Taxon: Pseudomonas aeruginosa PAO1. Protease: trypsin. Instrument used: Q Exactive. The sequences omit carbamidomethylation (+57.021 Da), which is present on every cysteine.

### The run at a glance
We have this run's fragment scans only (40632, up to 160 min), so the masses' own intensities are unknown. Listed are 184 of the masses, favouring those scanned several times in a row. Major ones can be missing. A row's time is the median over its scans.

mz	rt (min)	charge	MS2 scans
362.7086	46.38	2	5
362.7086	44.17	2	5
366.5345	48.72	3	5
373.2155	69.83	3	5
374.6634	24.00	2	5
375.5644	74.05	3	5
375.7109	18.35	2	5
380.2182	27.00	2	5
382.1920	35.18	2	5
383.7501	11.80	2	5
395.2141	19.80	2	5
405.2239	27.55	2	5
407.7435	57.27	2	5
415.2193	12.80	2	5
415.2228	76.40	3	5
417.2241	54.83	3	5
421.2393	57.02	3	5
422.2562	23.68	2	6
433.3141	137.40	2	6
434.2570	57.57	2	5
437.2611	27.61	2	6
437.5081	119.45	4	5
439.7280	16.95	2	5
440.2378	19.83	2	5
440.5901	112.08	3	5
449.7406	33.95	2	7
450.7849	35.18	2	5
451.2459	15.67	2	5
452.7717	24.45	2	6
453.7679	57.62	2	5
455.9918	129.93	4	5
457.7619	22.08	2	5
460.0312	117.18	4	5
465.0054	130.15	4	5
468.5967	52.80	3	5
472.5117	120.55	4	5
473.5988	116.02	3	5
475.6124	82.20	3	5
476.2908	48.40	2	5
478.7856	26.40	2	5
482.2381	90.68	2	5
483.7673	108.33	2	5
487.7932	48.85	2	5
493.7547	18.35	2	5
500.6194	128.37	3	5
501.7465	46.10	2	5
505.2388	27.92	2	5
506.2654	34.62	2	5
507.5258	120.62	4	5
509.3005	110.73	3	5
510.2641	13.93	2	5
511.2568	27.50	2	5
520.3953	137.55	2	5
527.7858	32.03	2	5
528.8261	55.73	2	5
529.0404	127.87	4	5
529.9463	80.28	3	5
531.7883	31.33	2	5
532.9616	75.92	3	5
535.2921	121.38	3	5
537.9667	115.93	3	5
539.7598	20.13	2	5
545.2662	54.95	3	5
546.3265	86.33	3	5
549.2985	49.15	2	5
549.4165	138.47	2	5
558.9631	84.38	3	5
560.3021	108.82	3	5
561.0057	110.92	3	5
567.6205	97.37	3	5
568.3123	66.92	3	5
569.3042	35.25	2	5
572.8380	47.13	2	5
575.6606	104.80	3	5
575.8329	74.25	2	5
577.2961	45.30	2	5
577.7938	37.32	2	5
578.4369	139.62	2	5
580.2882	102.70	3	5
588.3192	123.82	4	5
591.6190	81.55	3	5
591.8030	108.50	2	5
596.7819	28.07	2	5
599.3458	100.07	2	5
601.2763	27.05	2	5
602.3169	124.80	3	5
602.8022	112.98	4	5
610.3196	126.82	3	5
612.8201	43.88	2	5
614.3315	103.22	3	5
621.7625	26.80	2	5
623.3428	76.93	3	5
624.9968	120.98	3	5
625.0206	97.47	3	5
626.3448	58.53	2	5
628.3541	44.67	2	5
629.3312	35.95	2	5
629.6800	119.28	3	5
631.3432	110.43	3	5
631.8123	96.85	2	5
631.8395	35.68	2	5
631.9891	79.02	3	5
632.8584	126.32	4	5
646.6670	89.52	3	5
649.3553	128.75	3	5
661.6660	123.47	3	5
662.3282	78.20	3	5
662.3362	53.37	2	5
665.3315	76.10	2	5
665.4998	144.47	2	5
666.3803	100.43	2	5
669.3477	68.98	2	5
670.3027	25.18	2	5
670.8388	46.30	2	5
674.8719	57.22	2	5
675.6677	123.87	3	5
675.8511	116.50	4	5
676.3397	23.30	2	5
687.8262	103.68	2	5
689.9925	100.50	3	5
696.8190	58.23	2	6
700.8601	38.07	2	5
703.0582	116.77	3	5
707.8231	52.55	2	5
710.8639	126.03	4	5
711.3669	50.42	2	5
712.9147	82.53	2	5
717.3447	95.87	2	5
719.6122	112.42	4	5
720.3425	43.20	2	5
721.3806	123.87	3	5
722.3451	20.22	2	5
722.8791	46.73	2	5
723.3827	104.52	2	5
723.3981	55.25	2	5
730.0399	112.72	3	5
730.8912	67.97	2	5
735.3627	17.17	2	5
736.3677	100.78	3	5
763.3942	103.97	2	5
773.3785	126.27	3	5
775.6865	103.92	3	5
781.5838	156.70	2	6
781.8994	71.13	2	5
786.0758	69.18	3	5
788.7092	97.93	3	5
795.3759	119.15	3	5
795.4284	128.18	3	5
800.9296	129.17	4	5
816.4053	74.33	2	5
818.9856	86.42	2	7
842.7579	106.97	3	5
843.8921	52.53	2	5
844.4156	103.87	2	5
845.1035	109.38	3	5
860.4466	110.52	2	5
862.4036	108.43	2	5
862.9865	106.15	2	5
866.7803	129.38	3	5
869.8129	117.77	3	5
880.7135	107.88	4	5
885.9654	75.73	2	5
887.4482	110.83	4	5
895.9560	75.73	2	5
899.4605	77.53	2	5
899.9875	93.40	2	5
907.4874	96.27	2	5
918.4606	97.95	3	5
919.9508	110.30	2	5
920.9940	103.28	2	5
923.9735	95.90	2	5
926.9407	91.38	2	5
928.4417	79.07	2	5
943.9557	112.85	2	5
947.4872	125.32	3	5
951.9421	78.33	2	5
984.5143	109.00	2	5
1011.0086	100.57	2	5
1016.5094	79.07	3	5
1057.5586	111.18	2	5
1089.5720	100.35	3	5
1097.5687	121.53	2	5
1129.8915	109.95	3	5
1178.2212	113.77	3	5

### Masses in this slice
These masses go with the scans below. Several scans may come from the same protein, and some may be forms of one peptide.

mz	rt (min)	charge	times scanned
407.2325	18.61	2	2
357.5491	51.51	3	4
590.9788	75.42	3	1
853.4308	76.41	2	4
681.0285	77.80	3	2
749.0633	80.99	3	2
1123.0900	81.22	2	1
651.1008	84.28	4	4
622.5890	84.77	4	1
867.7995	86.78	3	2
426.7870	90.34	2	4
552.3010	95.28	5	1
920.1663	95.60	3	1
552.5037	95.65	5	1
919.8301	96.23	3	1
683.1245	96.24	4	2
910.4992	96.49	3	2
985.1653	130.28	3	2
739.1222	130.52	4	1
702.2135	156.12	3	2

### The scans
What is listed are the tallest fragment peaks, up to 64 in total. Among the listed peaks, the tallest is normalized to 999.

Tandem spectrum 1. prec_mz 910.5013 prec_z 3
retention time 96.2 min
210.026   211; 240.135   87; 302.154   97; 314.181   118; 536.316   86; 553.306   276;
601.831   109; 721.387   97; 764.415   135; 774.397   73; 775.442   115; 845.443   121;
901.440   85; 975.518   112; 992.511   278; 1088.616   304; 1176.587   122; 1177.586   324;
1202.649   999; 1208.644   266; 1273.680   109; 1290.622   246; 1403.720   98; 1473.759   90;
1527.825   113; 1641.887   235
Peak identities:
- y11, 1202.649
- b12, 1088.616
- y9, 992.511
- b6, 553.306
- y25 2+, 1208.644
- b17 2+, 764.415
- y8, 845.443
- b3, 314.181
- b17, 1527.825
- y11 2+, 601.831
- y12, 1273.680
- b8, 721.387
- y14, 1473.759
- int. APA, 240.135
- int. PAAPAK, 536.316
- y7, 774.397
Best candidate: KNAPAAPAKPAAPAAEAPIFAAGDRVEK
Probability correct: 90%
Could also be: none

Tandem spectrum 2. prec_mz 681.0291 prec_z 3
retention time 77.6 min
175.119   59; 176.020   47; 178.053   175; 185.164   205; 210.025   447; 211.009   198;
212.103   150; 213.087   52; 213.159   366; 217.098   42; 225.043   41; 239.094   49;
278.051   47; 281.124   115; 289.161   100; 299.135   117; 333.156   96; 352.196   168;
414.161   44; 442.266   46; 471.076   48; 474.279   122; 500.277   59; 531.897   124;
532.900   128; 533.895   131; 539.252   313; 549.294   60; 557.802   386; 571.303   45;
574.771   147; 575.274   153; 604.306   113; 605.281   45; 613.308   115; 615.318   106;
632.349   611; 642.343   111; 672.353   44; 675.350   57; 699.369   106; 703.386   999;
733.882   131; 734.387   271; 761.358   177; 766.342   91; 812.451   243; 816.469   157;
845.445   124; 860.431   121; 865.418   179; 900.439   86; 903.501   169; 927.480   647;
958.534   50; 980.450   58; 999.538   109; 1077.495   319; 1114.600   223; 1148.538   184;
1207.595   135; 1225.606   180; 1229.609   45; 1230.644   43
Peak identities:
- y8, 703.386
- b9, 927.480
- y7, 632.349
- y12 2+, 557.802
- b8, 812.451
- y12, 1114.600
- b12, 1225.606
- y10, 903.501
- y8 2+, 352.196
- y9, 816.469
- int. PN, 212.103
- b12-H2O, 1207.595
- b15 2+, 733.882
- y5, 474.279
- int. PNS, 299.135
- int. PNS-H2O, 281.124
- b12 2+, 613.308
- b12-H2O 2+, 604.306
- b6, 642.343
- y11-H2O, 999.538
- b7, 699.369
- y13 2+, 615.318
- y3, 289.161
- y12-NH3 2+, 549.294
- y1, 175.119
- prec-NH3 3+, 675.350
- int. DP, 213.087
- b4, 442.266
- b5, 571.303
- int. DPNS, 414.161
Best candidate: KLAEEAGIDPNSIAGTGKGGR
Probability correct: 99%
Could also be: none

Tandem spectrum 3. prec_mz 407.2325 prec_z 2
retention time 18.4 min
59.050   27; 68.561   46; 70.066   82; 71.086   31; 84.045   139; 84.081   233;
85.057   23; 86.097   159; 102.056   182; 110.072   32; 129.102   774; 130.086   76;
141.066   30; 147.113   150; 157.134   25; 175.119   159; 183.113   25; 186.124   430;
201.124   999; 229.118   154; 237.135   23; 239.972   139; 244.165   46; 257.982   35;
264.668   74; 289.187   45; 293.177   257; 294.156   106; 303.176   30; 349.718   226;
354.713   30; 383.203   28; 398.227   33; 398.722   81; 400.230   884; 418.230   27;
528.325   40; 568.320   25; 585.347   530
Peak identities:
- a2, 201.124
- y3, 400.230
- y5, 585.347
- int. GK, 186.124
- y5 2+, 293.177
- immonium K-NH3, 84.081
- y6 2+, 349.718
- y1, 175.119
- immonium L/I, 86.097
- b2, 229.118
- immonium Q-NH3, 84.045
- immonium P, 70.066
- prec-NH3 2+, 398.722
- y4 2+, 264.668
- y4, 528.325
- prec-H2O 2+, 398.227
- y2, 303.176
- y3-NH3, 383.203
- y5-NH3, 568.320
Best candidate: DLGKPQR
Probability correct: 99%
Could also be: none

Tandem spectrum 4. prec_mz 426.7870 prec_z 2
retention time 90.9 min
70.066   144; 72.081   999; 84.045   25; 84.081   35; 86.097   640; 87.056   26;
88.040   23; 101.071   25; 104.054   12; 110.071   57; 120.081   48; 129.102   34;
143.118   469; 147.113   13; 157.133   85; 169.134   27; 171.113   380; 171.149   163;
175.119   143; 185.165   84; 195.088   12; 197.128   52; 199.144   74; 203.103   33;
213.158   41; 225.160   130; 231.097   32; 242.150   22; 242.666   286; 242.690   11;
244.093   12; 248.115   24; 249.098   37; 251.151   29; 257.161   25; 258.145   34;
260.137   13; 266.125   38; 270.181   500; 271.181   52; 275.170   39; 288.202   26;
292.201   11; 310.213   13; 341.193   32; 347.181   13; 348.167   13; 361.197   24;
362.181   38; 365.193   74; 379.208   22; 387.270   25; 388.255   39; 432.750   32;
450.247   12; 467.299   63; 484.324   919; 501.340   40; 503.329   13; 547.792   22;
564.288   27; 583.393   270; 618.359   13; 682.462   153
Peak identities:
- immonium V, 72.081
- y4, 484.324
- immonium L/I, 86.097
- b3, 270.181
- a2, 143.118
- b2, 171.113
- y4 2+, 242.666
- y5, 583.393
- int. VV-CO, 171.149
- y6, 682.462
- immonium P, 70.066
- y1, 175.119
- int. LV-CO, 185.165
- int. VV, 199.144
- y4-NH3, 467.299
- int. VP, 197.128
- int. LV, 213.158
- int. VP-CO, 169.134
- y2, 288.202
- y3, 387.270
- int. PVL, 310.213
- y5 2+, 292.201
Best candidate: GLVVPVLR
Probability correct: 99%
Could also be: none

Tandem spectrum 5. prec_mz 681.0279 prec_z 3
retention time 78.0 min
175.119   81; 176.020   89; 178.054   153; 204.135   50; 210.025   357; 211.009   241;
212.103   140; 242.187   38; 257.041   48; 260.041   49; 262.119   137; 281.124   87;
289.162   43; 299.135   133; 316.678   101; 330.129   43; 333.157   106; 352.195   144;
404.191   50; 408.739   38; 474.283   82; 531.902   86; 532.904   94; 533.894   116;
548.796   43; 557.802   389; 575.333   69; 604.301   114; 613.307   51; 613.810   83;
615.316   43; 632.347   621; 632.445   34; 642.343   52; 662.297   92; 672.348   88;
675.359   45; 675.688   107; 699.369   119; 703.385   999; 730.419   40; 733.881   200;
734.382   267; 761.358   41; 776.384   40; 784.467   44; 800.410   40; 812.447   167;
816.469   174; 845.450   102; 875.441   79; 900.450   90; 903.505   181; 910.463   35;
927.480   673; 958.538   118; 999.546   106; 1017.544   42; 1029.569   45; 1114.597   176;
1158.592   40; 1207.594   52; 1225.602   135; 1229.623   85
The same precursor as scan 2 and at about the same time. The peaks in common include that scan's y7, y8, y8 2+, y9, y10, y12, y12 2+ and y13 2+.
Peak identities:
- y8, 703.385
- b9, 927.480
- y7, 632.347
- y12 2+, 557.802
- b15 2+ isotope, 734.382
- b15 2+, 733.881
- y10, 903.505
- y12, 1114.597
- y9, 816.469
- b8, 812.447
- y8 2+, 352.195
- int. PN, 212.103
- b12, 1225.602
- int. PNS, 299.135
- b7, 699.369
- b12-H2O 2+, 604.301
- prec-NH3 3+ isotope, 675.688
- y7 2+, 316.678
- y19 2+, 900.450
- int. PNS-H2O, 281.124
- y13, 1229.623
- y5, 474.283
- y1, 175.119
- y6, 575.333
- b6, 642.343
- b12-H2O, 1207.594
- b12 2+, 613.307
- prec-NH3 3+, 675.359
- y3, 289.162
- int. AEE, 330.129
- y12-H2O 2+, 548.796
- y13 2+, 615.316
- y11, 1017.544
- y17 2+, 800.410
- y9 2+, 408.739
- b2, 242.187
Best candidate: KLAEEAGIDPNSIAGTGKGGR
Probability correct: 99%
Could also be: none

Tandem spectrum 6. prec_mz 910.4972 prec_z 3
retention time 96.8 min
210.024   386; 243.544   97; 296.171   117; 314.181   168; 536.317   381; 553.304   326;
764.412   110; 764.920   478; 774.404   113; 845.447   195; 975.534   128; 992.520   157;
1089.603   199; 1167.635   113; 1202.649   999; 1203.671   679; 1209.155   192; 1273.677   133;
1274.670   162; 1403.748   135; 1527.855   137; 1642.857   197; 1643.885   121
Same precursor as scan 1. Shared peaks include scan 1's b6, b17, b17 2+, y7, y8, y9, y11 and y12.
Peak identities:
- y11, 1202.649
- int. PAAPAK, 536.317
- b6, 553.304
- y8, 845.447
- b3, 314.181
- y12 isotope, 1274.670
- y9, 992.520
- b17, 1527.855
- y12, 1273.677
- b3-H2O, 296.171
- y7, 774.404
- b17 2+, 764.412
Best candidate: KNAPAAPAKPAAPAAEAPIFAAGDRVEK
Probability correct: 90%
Could also be: none

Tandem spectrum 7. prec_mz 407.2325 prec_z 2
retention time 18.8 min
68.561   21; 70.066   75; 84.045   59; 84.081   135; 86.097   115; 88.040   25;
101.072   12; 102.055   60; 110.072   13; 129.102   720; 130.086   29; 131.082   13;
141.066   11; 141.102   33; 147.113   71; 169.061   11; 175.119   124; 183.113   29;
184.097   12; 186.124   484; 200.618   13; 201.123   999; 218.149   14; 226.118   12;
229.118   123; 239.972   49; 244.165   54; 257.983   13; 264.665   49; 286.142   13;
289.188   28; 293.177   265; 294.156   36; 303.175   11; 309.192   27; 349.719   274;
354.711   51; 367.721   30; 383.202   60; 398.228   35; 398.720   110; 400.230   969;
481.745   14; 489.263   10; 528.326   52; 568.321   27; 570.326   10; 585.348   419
The same precursor as scan 3 and at about the same time. The peaks in common include scan 3's y1, y2, y3, y4, y4 2+, y5, y5 2+ and y6 2+.
Peak identities:
- a2, 201.123
- y3, 400.230
- int. GK, 186.124
- y5, 585.348
- y6 2+, 349.719
- y5 2+, 293.177
- immonium K-NH3, 84.081
- y1, 175.119
- b2, 229.118
- immonium L/I, 86.097
- prec-NH3 2+, 398.720
- immonium P, 70.066
- y3-NH3, 383.202
- immonium Q-NH3, 84.045
- y4, 528.326
- y4 2+, 264.665
- prec-H2O 2+, 398.228
- y5-NH3, 568.321
- a1, 88.040
- b3, 286.142
- immonium Q, 101.072
- int. PQ, 226.118
- y2, 303.175
Best candidate: DLGKPQR
Probability correct: 99%
Could also be: none

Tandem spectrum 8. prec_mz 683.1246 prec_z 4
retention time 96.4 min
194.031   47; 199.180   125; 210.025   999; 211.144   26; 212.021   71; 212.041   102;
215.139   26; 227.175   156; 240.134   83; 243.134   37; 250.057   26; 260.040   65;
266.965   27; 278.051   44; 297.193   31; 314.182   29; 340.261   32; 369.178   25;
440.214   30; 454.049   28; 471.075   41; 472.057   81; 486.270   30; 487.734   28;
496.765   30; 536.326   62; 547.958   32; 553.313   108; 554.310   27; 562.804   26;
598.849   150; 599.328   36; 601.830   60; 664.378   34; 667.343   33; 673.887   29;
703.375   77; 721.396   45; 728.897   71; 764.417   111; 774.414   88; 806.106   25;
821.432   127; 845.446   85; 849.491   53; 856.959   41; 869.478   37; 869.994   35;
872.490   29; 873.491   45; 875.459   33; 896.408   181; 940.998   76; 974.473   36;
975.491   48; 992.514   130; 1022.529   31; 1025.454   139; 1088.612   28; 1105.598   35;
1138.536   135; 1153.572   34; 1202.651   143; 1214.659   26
Same neutral mass as scan 6, in a different charge state and at about the same time. The peaks in common include that scan's b3, b6, b17 2+, y7, y8, y9 and y11.
Peak identities:
- y11, 1202.651
- y9, 992.514
- y16 2+, 821.432
- b17 2+, 764.417
- b6, 553.313
- y7, 774.414
- y8, 845.446
- int. APA, 240.134
- y6, 703.375
- y19 2+, 940.998
- b16 2+, 728.897
- y11 2+, 601.830
- b9, 849.491
- y9-NH3, 975.491
- b8, 721.396
- y17 2+, 856.959
- b19 2+, 869.478
- y10, 1105.598
- b15 2+, 664.378
- y16 3+, 547.958
- int. PAK, 297.193
- int. PAAEA, 440.214
- b16 3+, 486.270
- y9 2+, 496.765
- b3, 314.182
- b12, 1088.612
- int. PAAE, 369.178
- y25 3+, 806.106
Best candidate: KNAPAAPAKPAAPAAEAPIFAAGDRVEK
Probability correct: 99%
Could also be: none

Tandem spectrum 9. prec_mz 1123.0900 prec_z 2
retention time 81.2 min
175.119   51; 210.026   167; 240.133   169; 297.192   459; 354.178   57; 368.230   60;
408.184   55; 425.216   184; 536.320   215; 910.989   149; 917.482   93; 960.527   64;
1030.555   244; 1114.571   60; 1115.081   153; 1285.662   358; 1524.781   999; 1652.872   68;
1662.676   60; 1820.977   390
Peak identities:
- y16, 1524.781
- int. PAK, 297.192
- y19, 1820.977
- y13, 1285.662
- y22 2+, 1030.555
- int. PAAPAK, 536.320
- b5, 425.216
- int. APA, 240.133
- prec-NH3 2+ isotope, 1115.081
- y19 2+, 910.989
- y9, 917.482
- y17, 1652.872
- b11, 960.527
- int. APAK, 368.230
- prec-NH3 2+, 1114.571
- b4, 354.178
- b5-NH3, 408.184
- y1, 175.119
Best candidate: NAPAAPAKPAAPAAEAPIFAAGDR
Probability correct: 90%
Could also be: none

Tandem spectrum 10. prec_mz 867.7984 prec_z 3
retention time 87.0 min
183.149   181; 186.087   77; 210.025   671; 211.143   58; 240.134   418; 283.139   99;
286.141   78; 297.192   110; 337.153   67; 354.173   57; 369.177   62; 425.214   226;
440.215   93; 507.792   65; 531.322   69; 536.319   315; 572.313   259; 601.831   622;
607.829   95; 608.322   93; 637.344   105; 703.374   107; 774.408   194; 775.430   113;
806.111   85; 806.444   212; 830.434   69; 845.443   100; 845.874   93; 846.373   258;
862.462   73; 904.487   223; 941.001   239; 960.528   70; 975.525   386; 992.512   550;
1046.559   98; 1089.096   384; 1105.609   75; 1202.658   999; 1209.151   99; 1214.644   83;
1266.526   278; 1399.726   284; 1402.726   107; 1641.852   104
Compared with scan 8, this peptide measures about 128.10 Da lighter. The peaks in common include scan 8's y6, y7, y8, y9, y10, y11, y11 2+ and y19 2+. Shifted by that mass: that scan's b3 to 186.087 (b2 here), b6 to 425.214 (b5 here), b12 to 960.528 (b11 here).
Peak identities:
- y11, 1202.658
- y11 2+, 601.831
- y9, 992.512
- int. APA, 240.134
- y22 2+, 1089.096
- int. PAAPAK, 536.319
- b16, 1399.726
- y19 2+, 941.001
- b5, 425.214
- y7, 774.408
- int. PI-CO, 183.149
- int. PAK, 297.192
- y6, 703.374
- y13, 1402.726
- y12 2+, 637.344
- y16, 1641.852
- y8, 845.443
- b3, 283.139
- int. PAAEA, 440.215
- b2, 186.087
- y10, 1105.609
- b11, 960.528
- y4, 531.322
- b4-NH3, 337.153
- int. PAAE, 369.177
- int. PI, 211.143
- b4, 354.173
Best candidate: NAPAAPAKPAAPAAEAPIFAAGDRVEK
Probability correct: 99%
Could also be: none

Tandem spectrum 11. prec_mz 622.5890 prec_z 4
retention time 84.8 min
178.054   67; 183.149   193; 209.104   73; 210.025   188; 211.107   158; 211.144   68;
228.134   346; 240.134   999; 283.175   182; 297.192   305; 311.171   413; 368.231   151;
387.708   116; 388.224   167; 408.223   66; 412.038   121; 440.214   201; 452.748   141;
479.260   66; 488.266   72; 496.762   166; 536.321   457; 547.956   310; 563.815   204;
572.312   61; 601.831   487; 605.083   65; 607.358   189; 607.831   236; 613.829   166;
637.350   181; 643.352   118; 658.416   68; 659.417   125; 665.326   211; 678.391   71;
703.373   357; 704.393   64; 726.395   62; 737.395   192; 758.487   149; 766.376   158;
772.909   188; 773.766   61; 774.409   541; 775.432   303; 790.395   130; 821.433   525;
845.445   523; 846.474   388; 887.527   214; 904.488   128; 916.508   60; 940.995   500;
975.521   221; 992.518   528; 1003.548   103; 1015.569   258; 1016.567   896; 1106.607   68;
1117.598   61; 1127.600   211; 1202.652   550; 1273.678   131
Against scan 10, the neutral mass is about 114.05 Da lighter. Shared peaks include scan 10's y6, y7, y8, y9, y11, y11 2+, y12 2+ and y19 2+. Moved by the same mass: scan 10's b4 to 240.134 (b3 here), b5 to 311.171 (b4 here), b11 to 846.474 (b10 here).
Peak identities:
- b3, 240.134
- y11, 1202.652
- y7, 774.409
- y9, 992.518
- y16 2+, 821.433
- y8, 845.445
- y19 2+, 940.995
- y11 2+, 601.831
- int. PAAPAK, 536.321
- b4, 311.171
- b10, 846.474
- y6, 703.373
- y16 3+, 547.956
- int. PAK, 297.192
- b14 2+, 607.831
- int. PAAEA, 440.214
- int. PI-CO, 183.149
- y14 2+, 737.395
- b7, 607.358
- y15 2+, 772.909
- a4, 283.175
- y12 2+, 637.350
- b9 2+, 388.224
- y9 2+, 496.762
- int. APAK, 368.231
- y12, 1273.678
- b15 2+, 643.352
- y7 2+, 387.708
- b24 2+, 1106.607
- int. PI, 211.144
- b6, 479.260
- b5, 408.223
- y22 3+, 726.395
Best candidate: APAAPAKPAAPAAEAPIFAAGDRVEK
Probability correct: 98%
Could also be: none

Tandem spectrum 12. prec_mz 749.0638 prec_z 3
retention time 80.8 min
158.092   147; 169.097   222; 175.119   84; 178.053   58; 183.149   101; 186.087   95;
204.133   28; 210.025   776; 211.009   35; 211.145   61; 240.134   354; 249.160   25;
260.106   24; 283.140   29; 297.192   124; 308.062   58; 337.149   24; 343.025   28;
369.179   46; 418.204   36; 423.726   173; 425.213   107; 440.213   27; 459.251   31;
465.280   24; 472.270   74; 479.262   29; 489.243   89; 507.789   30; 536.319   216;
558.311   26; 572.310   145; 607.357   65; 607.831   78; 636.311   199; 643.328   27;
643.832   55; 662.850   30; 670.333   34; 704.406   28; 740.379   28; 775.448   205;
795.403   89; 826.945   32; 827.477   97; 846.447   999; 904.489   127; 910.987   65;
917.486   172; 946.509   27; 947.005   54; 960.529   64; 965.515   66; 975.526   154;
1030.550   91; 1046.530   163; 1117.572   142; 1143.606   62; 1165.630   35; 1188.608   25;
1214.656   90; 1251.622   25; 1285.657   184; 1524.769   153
The same neutral mass as scan 9, in a different charge state and at about the same time. Recurring here: that scan's b5, b11, y1, y9, y13, y16, y19 2+ and y22 2+.
Peak identities:
- y8, 846.447
- int. APA, 240.134
- int. AP, 169.097
- int. PAAPAK, 536.319
- y6, 636.311
- y13, 1285.657
- y8 2+, 423.726
- y9, 917.486
- y10, 1046.530
- y16, 1524.769
- a2, 158.092
- y11, 1117.572
- int. PAK, 297.192
- b5, 425.213
- int. PI-CO, 183.149
- b2, 186.087
- y22 2+, 1030.550
- y5, 489.243
- y1, 175.119
- y19 2+, 910.987
- b11, 960.529
- int. PI, 211.145
- y20 2+ isotope, 947.005
- int. PAAE, 369.179
- y4, 418.204
- y14-NH3 2+, 670.333
- y17 2+, 826.945
- y9 2+, 459.251
- int. PAAPAA, 479.262
- b3, 283.140
- b17-NH3 2+, 740.379
- y13 2+, 643.328
- y20 2+, 946.509
- int. PAAEA, 440.213
- y12, 1188.608
- b4-NH3, 337.149
- int. PAKPA, 465.280
Best candidate: NAPAAPAKPAAPAAEAPIFAAGDR
Probability correct: 99%
Could also be: none

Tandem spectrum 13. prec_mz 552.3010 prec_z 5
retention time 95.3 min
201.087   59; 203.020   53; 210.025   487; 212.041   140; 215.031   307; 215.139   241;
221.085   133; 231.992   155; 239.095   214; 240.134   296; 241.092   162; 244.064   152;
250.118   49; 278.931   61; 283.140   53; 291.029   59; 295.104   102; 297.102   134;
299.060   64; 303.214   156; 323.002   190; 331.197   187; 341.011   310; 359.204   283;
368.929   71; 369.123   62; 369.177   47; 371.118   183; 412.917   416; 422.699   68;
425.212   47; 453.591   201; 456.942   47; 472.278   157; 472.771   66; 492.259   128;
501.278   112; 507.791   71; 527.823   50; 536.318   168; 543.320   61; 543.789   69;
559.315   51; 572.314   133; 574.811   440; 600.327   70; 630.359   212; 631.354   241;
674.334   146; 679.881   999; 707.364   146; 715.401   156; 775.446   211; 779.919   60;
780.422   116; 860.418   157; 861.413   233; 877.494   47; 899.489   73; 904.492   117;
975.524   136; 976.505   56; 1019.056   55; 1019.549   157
Compared with scan 10, the neutral mass is about 156.10 Da heavier. Shared peaks include scan 10's b3 and b5. Shifted by that mass, divided by the ion's charge: that scan's y11 2+ to 679.881 (y12 2+ here), y12 2+ to 715.401 (y13 2+ here), y19 2+ to 1019.056 (y20 2+ here).
Peak identities:
- y12 2+, 679.881
- y10 2+, 574.811
- int. APA, 240.134
- y11 2+, 631.354
- y12 3+, 453.591
- int. PAAPAK, 536.318
- y2, 303.214
- y13 2+, 715.401
- y9 2+, 501.278
- y17 2+, 899.489
- b14 2+, 600.327
- y14 2+, 779.919
- y20 2+, 1019.056
- b3, 283.140
- int. PAAE, 369.177
- b5, 425.212
Best candidate: NAPAAPAKPAAPAAEAPIFAAGDRVEKR
Probability correct: 90%
Could also be: none

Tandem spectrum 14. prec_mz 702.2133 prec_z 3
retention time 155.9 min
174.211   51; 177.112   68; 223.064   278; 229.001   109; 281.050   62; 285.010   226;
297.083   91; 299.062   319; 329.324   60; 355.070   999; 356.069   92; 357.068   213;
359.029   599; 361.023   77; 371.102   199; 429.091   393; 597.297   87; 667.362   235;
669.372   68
Peak identities: nothing assigned
Best candidate: unidentified

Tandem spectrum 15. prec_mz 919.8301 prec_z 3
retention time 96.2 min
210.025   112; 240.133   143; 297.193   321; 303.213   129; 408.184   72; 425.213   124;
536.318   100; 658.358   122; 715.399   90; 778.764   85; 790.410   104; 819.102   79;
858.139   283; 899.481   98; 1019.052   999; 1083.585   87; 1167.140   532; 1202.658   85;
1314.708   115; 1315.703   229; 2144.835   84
The same neutral mass as scan 13, at another charge. Shared peaks include scan 13's b5, y2, y13 2+, y17 2+ and y20 2+.
Peak identities:
- y20 2+, 1019.052
- y23 2+, 1167.140
- int. PAK, 297.193
- y26 3+, 858.139
- int. APA, 240.133
- y2, 303.213
- b5, 425.213
- int. PAAPAK, 536.318
- y17 2+, 899.481
- y13 2+, 715.399
- y24 2+, 1202.658
- b5-NH3, 408.184
Best candidate: NAPAAPAKPAAPAAEAPIFAAGDRVEKR
Probability correct: 60%
Could also be: none

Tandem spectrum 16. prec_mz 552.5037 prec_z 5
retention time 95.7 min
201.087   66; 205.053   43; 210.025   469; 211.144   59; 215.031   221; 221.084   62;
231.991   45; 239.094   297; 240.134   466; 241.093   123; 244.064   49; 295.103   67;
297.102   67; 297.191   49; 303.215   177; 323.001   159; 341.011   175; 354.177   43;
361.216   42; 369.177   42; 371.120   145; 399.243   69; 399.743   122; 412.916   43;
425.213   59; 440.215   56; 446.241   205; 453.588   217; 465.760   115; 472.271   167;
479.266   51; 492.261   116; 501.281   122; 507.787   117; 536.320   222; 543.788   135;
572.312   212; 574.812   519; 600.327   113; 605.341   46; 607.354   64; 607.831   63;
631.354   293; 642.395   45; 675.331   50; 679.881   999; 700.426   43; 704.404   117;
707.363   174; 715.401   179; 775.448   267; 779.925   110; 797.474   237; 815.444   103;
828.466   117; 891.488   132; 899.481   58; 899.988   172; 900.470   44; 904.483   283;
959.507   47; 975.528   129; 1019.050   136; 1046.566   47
Peak identities:
- y12 2+, 679.881
- y10 2+, 574.812
- int. APA, 240.134
- y11 2+, 631.354
- int. PAAPAK, 536.320
- y12 3+, 453.588
- y13 2+, 715.401
- y2, 303.215
- y17 2+ isotope, 899.988
- y20 2+, 1019.050
- y9 2+, 501.281
- y8 2+, 465.760
- b14 2+, 600.327
- y14 2+, 779.925
- y15 2+, 815.444
- b5, 425.213
- y17 2+, 899.481
- int. PAAEA, 440.215
- int. PAK, 297.191
- b4, 354.177
- int. PAAE, 369.177
Best candidate: NAPAAPAKPAAPAAEAPIFAAGDRVEKR isolated at M+1
Probability correct: 90%
Could also be: none

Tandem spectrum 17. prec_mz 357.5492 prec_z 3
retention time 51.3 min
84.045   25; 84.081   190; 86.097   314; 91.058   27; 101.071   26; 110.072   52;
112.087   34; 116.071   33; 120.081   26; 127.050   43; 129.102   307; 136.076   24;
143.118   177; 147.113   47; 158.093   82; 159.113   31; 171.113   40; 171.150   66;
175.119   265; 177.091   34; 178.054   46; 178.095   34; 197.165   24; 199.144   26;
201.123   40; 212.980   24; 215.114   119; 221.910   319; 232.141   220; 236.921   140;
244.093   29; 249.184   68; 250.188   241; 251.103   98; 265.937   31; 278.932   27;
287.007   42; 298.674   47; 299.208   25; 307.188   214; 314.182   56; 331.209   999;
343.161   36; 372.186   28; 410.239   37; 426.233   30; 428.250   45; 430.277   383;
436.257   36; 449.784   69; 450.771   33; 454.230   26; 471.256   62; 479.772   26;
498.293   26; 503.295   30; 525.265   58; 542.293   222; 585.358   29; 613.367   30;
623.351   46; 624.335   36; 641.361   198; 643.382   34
Peak identities:
- y3, 331.209
- y4, 430.277
- immonium L/I, 86.097
- y1, 175.119
- b5, 542.293
- y2, 232.141
- b6, 641.361
- immonium K-NH3, 84.081
- a2, 143.118
- y2-NH3, 215.114
- y1-NH3, 158.093
- int. VV-CO, 171.150
- int. KENV, 471.256
- b5-NH3, 525.265
- y3-NH3, 314.182
- b6-H2O, 623.351
- b4, 428.250
- b2, 171.113
- b4-H2O, 410.239
- int. ENV, 343.161
- b6-NH3, 624.335
- immonium R-NH3, 112.087
- y8 2+, 450.771
- a6, 613.367
- int. EN, 244.093
- int. KEN, 372.186
- int. VV, 199.144
- b3, 299.208
- immonium E-H2O, 84.045
Best candidate: GLKENVVVGR
Probability correct: 99%
Could also be: none

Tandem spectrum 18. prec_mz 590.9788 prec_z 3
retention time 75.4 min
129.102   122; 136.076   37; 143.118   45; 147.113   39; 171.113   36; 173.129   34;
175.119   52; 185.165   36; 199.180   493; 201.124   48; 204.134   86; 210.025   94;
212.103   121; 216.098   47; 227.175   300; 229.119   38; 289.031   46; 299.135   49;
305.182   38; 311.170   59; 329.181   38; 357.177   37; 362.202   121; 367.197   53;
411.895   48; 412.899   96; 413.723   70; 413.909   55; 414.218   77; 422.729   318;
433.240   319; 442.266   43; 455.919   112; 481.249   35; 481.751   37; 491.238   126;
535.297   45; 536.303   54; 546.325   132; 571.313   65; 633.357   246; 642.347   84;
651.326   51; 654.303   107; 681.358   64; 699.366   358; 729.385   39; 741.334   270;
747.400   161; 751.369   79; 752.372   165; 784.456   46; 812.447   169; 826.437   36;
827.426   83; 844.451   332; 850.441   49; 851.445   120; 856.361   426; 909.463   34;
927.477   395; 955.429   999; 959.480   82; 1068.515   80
Relative to scan 5, the neutral mass is about 270.15 Da lighter. Shared peaks include that scan's b6, b7, b8 and b9. Shifted by that mass: that scan's y5 to 204.134 (y2 here), y6 to 305.182 (y3 here), y7 to 362.202 (y4 here), y8 to 433.240 (y5 here), y9 to 546.325 (y6 here).
Peak identities:
- b9, 927.477
- b7, 699.366
- y9, 844.451
- y5, 433.240
- y9 2+, 422.729
- y7, 633.357
- b8, 812.447
- y8, 747.400
- y6, 546.325
- y1-H2O, 129.102
- y4, 362.202
- int. PN, 212.103
- y2, 204.134
- b6, 642.347
- y9-NH3, 827.426
- y10, 959.480
- y9-NH3 2+, 414.218
- y9-H2O 2+, 413.723
- b5, 571.313
- b7-H2O, 681.358
- int. PNS, 299.135
- int. SI, 201.124
- int. GTG, 216.098
- a8, 784.456
- int. GI-CO, 143.118
- b4, 442.266
- y8-H2O, 729.385
- y1, 147.113
- int. ID, 229.119
- int. SIAG, 329.181
- y3, 305.182
- int. AGID, 357.177
- int. GI, 171.113
- y9-H2O, 826.437
- b9-H2O, 909.463
- int. SI-CO, 173.129
Best candidate: KLAEEAGIDPNSIAGTGK
Probability correct: 99%
Could also be: none
Looks chimeric with: IIVDSYGGMAR, charge 2, m/z 591.30; its peaks: y1 175.119, b2 227.175, y5 491.238, y6 654.303, y7 741.334, y8 856.361, y9 955.429, y10 1068.515

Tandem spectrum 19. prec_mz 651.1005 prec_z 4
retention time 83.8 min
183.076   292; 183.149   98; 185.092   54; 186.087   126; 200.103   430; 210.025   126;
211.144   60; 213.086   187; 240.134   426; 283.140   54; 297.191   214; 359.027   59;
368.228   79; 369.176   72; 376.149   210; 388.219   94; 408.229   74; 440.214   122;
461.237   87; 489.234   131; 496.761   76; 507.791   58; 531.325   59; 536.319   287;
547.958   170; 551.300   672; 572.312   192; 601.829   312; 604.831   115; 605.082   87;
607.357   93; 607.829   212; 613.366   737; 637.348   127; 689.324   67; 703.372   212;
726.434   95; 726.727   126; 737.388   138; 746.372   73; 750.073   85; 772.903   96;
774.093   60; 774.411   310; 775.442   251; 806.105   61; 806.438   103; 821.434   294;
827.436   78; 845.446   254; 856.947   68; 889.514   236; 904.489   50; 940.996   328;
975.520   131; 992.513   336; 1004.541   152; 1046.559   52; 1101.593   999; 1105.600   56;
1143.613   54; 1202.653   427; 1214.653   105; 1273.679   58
Same neutral mass as scan 10, at another charge, but 3 min earlier. The peaks in common include scan 10's y7, y8, y9, y10, y11, y11 2+, y12 2+ and y19 2+.
Peak identities:
- int. AAG, 200.103
- y11, 1202.653
- int. APA, 240.134
- y9, 992.513
- y19 2+, 940.996
- y11 2+, 601.829
- y7, 774.411
- y16 2+, 821.434
- int. PAAPAK, 536.319
- y8, 845.446
- int. PAK, 297.191
- y6, 703.372
- y16 3+, 547.958
- y14 2+, 737.388
- y12 2+, 637.348
- b2, 186.087
- int. PAAEA, 440.214
- y25 4+, 604.831
- y25 3+ isotope, 806.438
- y15 2+, 772.903
- y25 4+ isotope, 605.082
- y23 3+, 750.073
- int. APAK, 368.228
- y8-H2O, 827.436
- y9 2+, 496.761
- int. PAAE, 369.176
- y17 2+, 856.947
- y25 3+, 806.105
- y4, 531.325
- y12, 1273.679
- y10, 1105.600
- b3, 283.140
Best candidate: NAPAAPAKPAAPAAEAPIFAAGDRVEK
Probability correct: 99%
Could also be: none

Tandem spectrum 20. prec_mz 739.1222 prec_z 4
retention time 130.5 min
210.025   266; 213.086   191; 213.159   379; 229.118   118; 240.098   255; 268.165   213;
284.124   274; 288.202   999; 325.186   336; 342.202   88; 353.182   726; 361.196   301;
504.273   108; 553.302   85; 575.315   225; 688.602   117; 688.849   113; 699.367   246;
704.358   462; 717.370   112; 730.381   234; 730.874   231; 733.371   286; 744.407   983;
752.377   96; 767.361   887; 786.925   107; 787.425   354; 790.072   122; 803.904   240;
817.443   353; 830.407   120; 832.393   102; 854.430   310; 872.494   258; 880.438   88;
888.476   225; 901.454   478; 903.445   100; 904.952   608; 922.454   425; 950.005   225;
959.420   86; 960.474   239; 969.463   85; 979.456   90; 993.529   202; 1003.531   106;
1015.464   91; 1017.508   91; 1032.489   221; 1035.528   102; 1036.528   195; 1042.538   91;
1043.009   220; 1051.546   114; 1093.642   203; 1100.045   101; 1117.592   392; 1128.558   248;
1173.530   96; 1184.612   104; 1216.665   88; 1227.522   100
Peak identities:
- y2, 288.202
- y6, 744.407
- y15 2+, 904.952
- b9, 901.454
- y9, 1117.592
- b2, 213.159
- y14 2+, 854.430
- y7, 872.494
- b11-NH3, 1128.558
- b7, 699.367
- y13 2+, 803.904
- y12 2+, 730.381
- b10, 1032.489
- b8, 830.407
- y8, 1003.531
- y19 3+, 752.377
- b10-NH3, 1015.464
- y10, 1216.665
- b3, 342.202
Best candidate: LVEAQSAMAMLTTFNEVNMKPIMDLR
Probability correct: 99%
Could also be: none

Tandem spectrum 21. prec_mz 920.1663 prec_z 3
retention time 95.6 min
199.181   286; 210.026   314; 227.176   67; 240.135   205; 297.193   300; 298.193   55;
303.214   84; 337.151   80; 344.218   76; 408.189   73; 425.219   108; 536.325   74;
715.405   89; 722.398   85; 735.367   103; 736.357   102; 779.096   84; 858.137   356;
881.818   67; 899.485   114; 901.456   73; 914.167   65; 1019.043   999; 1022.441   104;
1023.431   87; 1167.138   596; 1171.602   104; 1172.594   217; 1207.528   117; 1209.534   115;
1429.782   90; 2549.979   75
Peak identities:
- y20 2+, 1019.043
- y23 2+, 1167.138
- y26 3+, 858.137
- int. PAK, 297.193
- int. APA, 240.135
- y17 2+, 899.485
- b5, 425.219
- y13, 1429.782
- y13 2+, 715.405
- y2, 303.214
- b4-NH3, 337.151
- y5 2+, 344.218
- b5-NH3, 408.189
- y27 3+, 881.818
- prec-NH3 3+, 914.167
Best candidate: NAPAAPAKPAAPAAEAPIFAAGDRVEKR isolated at M+1
Probability correct: 60%
Could also be: none

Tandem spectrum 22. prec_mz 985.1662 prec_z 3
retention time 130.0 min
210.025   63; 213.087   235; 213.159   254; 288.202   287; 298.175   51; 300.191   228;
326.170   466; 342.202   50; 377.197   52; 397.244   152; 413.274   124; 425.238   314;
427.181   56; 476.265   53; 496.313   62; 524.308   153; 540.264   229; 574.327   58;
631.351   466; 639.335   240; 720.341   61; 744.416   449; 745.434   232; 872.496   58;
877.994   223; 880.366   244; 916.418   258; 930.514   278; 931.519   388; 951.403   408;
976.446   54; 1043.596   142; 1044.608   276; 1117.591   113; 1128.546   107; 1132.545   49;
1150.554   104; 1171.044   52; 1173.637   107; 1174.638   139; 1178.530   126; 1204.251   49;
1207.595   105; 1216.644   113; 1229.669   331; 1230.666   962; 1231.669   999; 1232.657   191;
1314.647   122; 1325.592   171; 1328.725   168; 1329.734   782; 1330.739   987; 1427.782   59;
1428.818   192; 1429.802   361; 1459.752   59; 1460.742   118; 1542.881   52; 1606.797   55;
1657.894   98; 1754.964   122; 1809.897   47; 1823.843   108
The same neutral mass as scan 20, in a different charge state and at about the same time. Shared peaks include that scan's b2, b3, y2, y6, y7, y9 and y10.
Peak identities:
- y6, 744.416
- y2, 288.202
- b2, 213.159
- y9, 1117.591
- y10, 1216.644
- b11-NH3, 1128.546
- y12, 1459.752
- y7, 872.496
- y13, 1606.797
- b3, 342.202
Best candidate: LVEAQSAMAMLTTFNEVNMKPIMDLR
Probability correct: 90%
Could also be: SIVLLSPLGYSPTGEIFNLACEDVAMR isolated at M+1 5%
Looks chimeric with: DVPDLVVGELWIGGASLAR, charge 2, m/z 984.04; its peaks: b4 427.181, b5 540.264, y6 574.327, y7 631.351, b6 639.335, y9 930.514, y10 1043.596, y12 1229.669, y13 1328.725

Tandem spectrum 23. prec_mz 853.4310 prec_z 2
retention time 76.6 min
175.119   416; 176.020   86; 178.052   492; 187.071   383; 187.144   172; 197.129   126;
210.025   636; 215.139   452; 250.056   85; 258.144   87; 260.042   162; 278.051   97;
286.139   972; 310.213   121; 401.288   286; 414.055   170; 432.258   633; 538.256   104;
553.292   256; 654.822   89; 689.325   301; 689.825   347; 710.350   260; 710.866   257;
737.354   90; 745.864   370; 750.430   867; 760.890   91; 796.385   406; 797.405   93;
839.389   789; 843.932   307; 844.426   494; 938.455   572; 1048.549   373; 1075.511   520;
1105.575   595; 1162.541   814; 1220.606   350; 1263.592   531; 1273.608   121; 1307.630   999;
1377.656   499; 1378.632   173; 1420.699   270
Peak identities:
- y12, 1307.630
- b3, 286.139
- y6, 750.430
- y10, 1105.575
- prec-H2O 2+, 844.426
- y1, 175.119
- b2, 187.071
- y9, 1048.549
- y11, 1220.606
- y3, 401.288
- y13, 1420.699
- y13 2+, 710.866
- y10 2+, 553.292
- b8-H2O, 737.354
- a3, 258.144
Best candidate: GEVISDGPSNPHDILR
Probability correct: 99%
Could also be: none

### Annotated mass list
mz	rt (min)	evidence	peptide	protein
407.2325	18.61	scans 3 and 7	DLGKPQR	rpoC
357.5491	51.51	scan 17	GLKENVVVGR	rpoC
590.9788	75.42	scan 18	KLAEEAGIDPNSIAGTGK	sucB
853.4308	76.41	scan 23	GEVISDGPSNPHDILR	rpoC
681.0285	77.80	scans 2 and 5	KLAEEAGIDPNSIAGTGKGGR	sucB
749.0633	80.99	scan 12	NAPAAPAKPAAPAAEAPIFAAGDR	sucB
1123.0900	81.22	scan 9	NAPAAPAKPAAPAAEAPIFAAGDR	sucB
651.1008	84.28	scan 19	NAPAAPAKPAAPAAEAPIFAAGDRVEK	sucB
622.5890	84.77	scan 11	APAAPAKPAAPAAEAPIFAAGDRVEK	sucB
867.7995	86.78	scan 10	NAPAAPAKPAAPAAEAPIFAAGDRVEK	sucB
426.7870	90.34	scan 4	GLVVPVLR	sucB
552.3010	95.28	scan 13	NAPAAPAKPAAPAAEAPIFAAGDRVEKR	sucB
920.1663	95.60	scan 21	NAPAAPAKPAAPAAEAPIFAAGDRVEKR isolated at M+1 (uncertain)	sucB, if the peptide is right
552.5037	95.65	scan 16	NAPAAPAKPAAPAAEAPIFAAGDRVEKR isolated at M+1	sucB
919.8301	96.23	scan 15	NAPAAPAKPAAPAAEAPIFAAGDRVEKR (uncertain)	sucB, if the peptide is right
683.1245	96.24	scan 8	KNAPAAPAKPAAPAAEAPIFAAGDRVEK	sucB
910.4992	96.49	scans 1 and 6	KNAPAAPAKPAAPAAEAPIFAAGDRVEK	sucB
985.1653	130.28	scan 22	LVEAQSAMAMLTTFNEVNMKPIMDLR	sucB
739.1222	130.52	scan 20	LVEAQSAMAMLTTFNEVNMKPIMDLR	sucB
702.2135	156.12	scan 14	not assigned	-

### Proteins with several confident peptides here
- Scans 1, 2, 4, 5, 6, 8, 9, 10, 11, 12, 13, 16, 18, 19, 20 and 22: 9 peptides of Dihydrolipoyllysine-residue succinyltransferase component of 2-oxoglutarate dehydrogenase complex (sucB, Q9I3D2). These scans cover residues 119-139, 153-181, 195-220 and 282-289 of its 409 residues. Scans 15 and 21 may belong here too.
- Scans 3, 7, 17 and 23: 3 peptides of DNA-directed RNA polymerase subunit beta' (rpoC, Q9HWC9). These scans cover residues 1207-1222, 1346-1355 and 1374-1380 of its 1399 residues.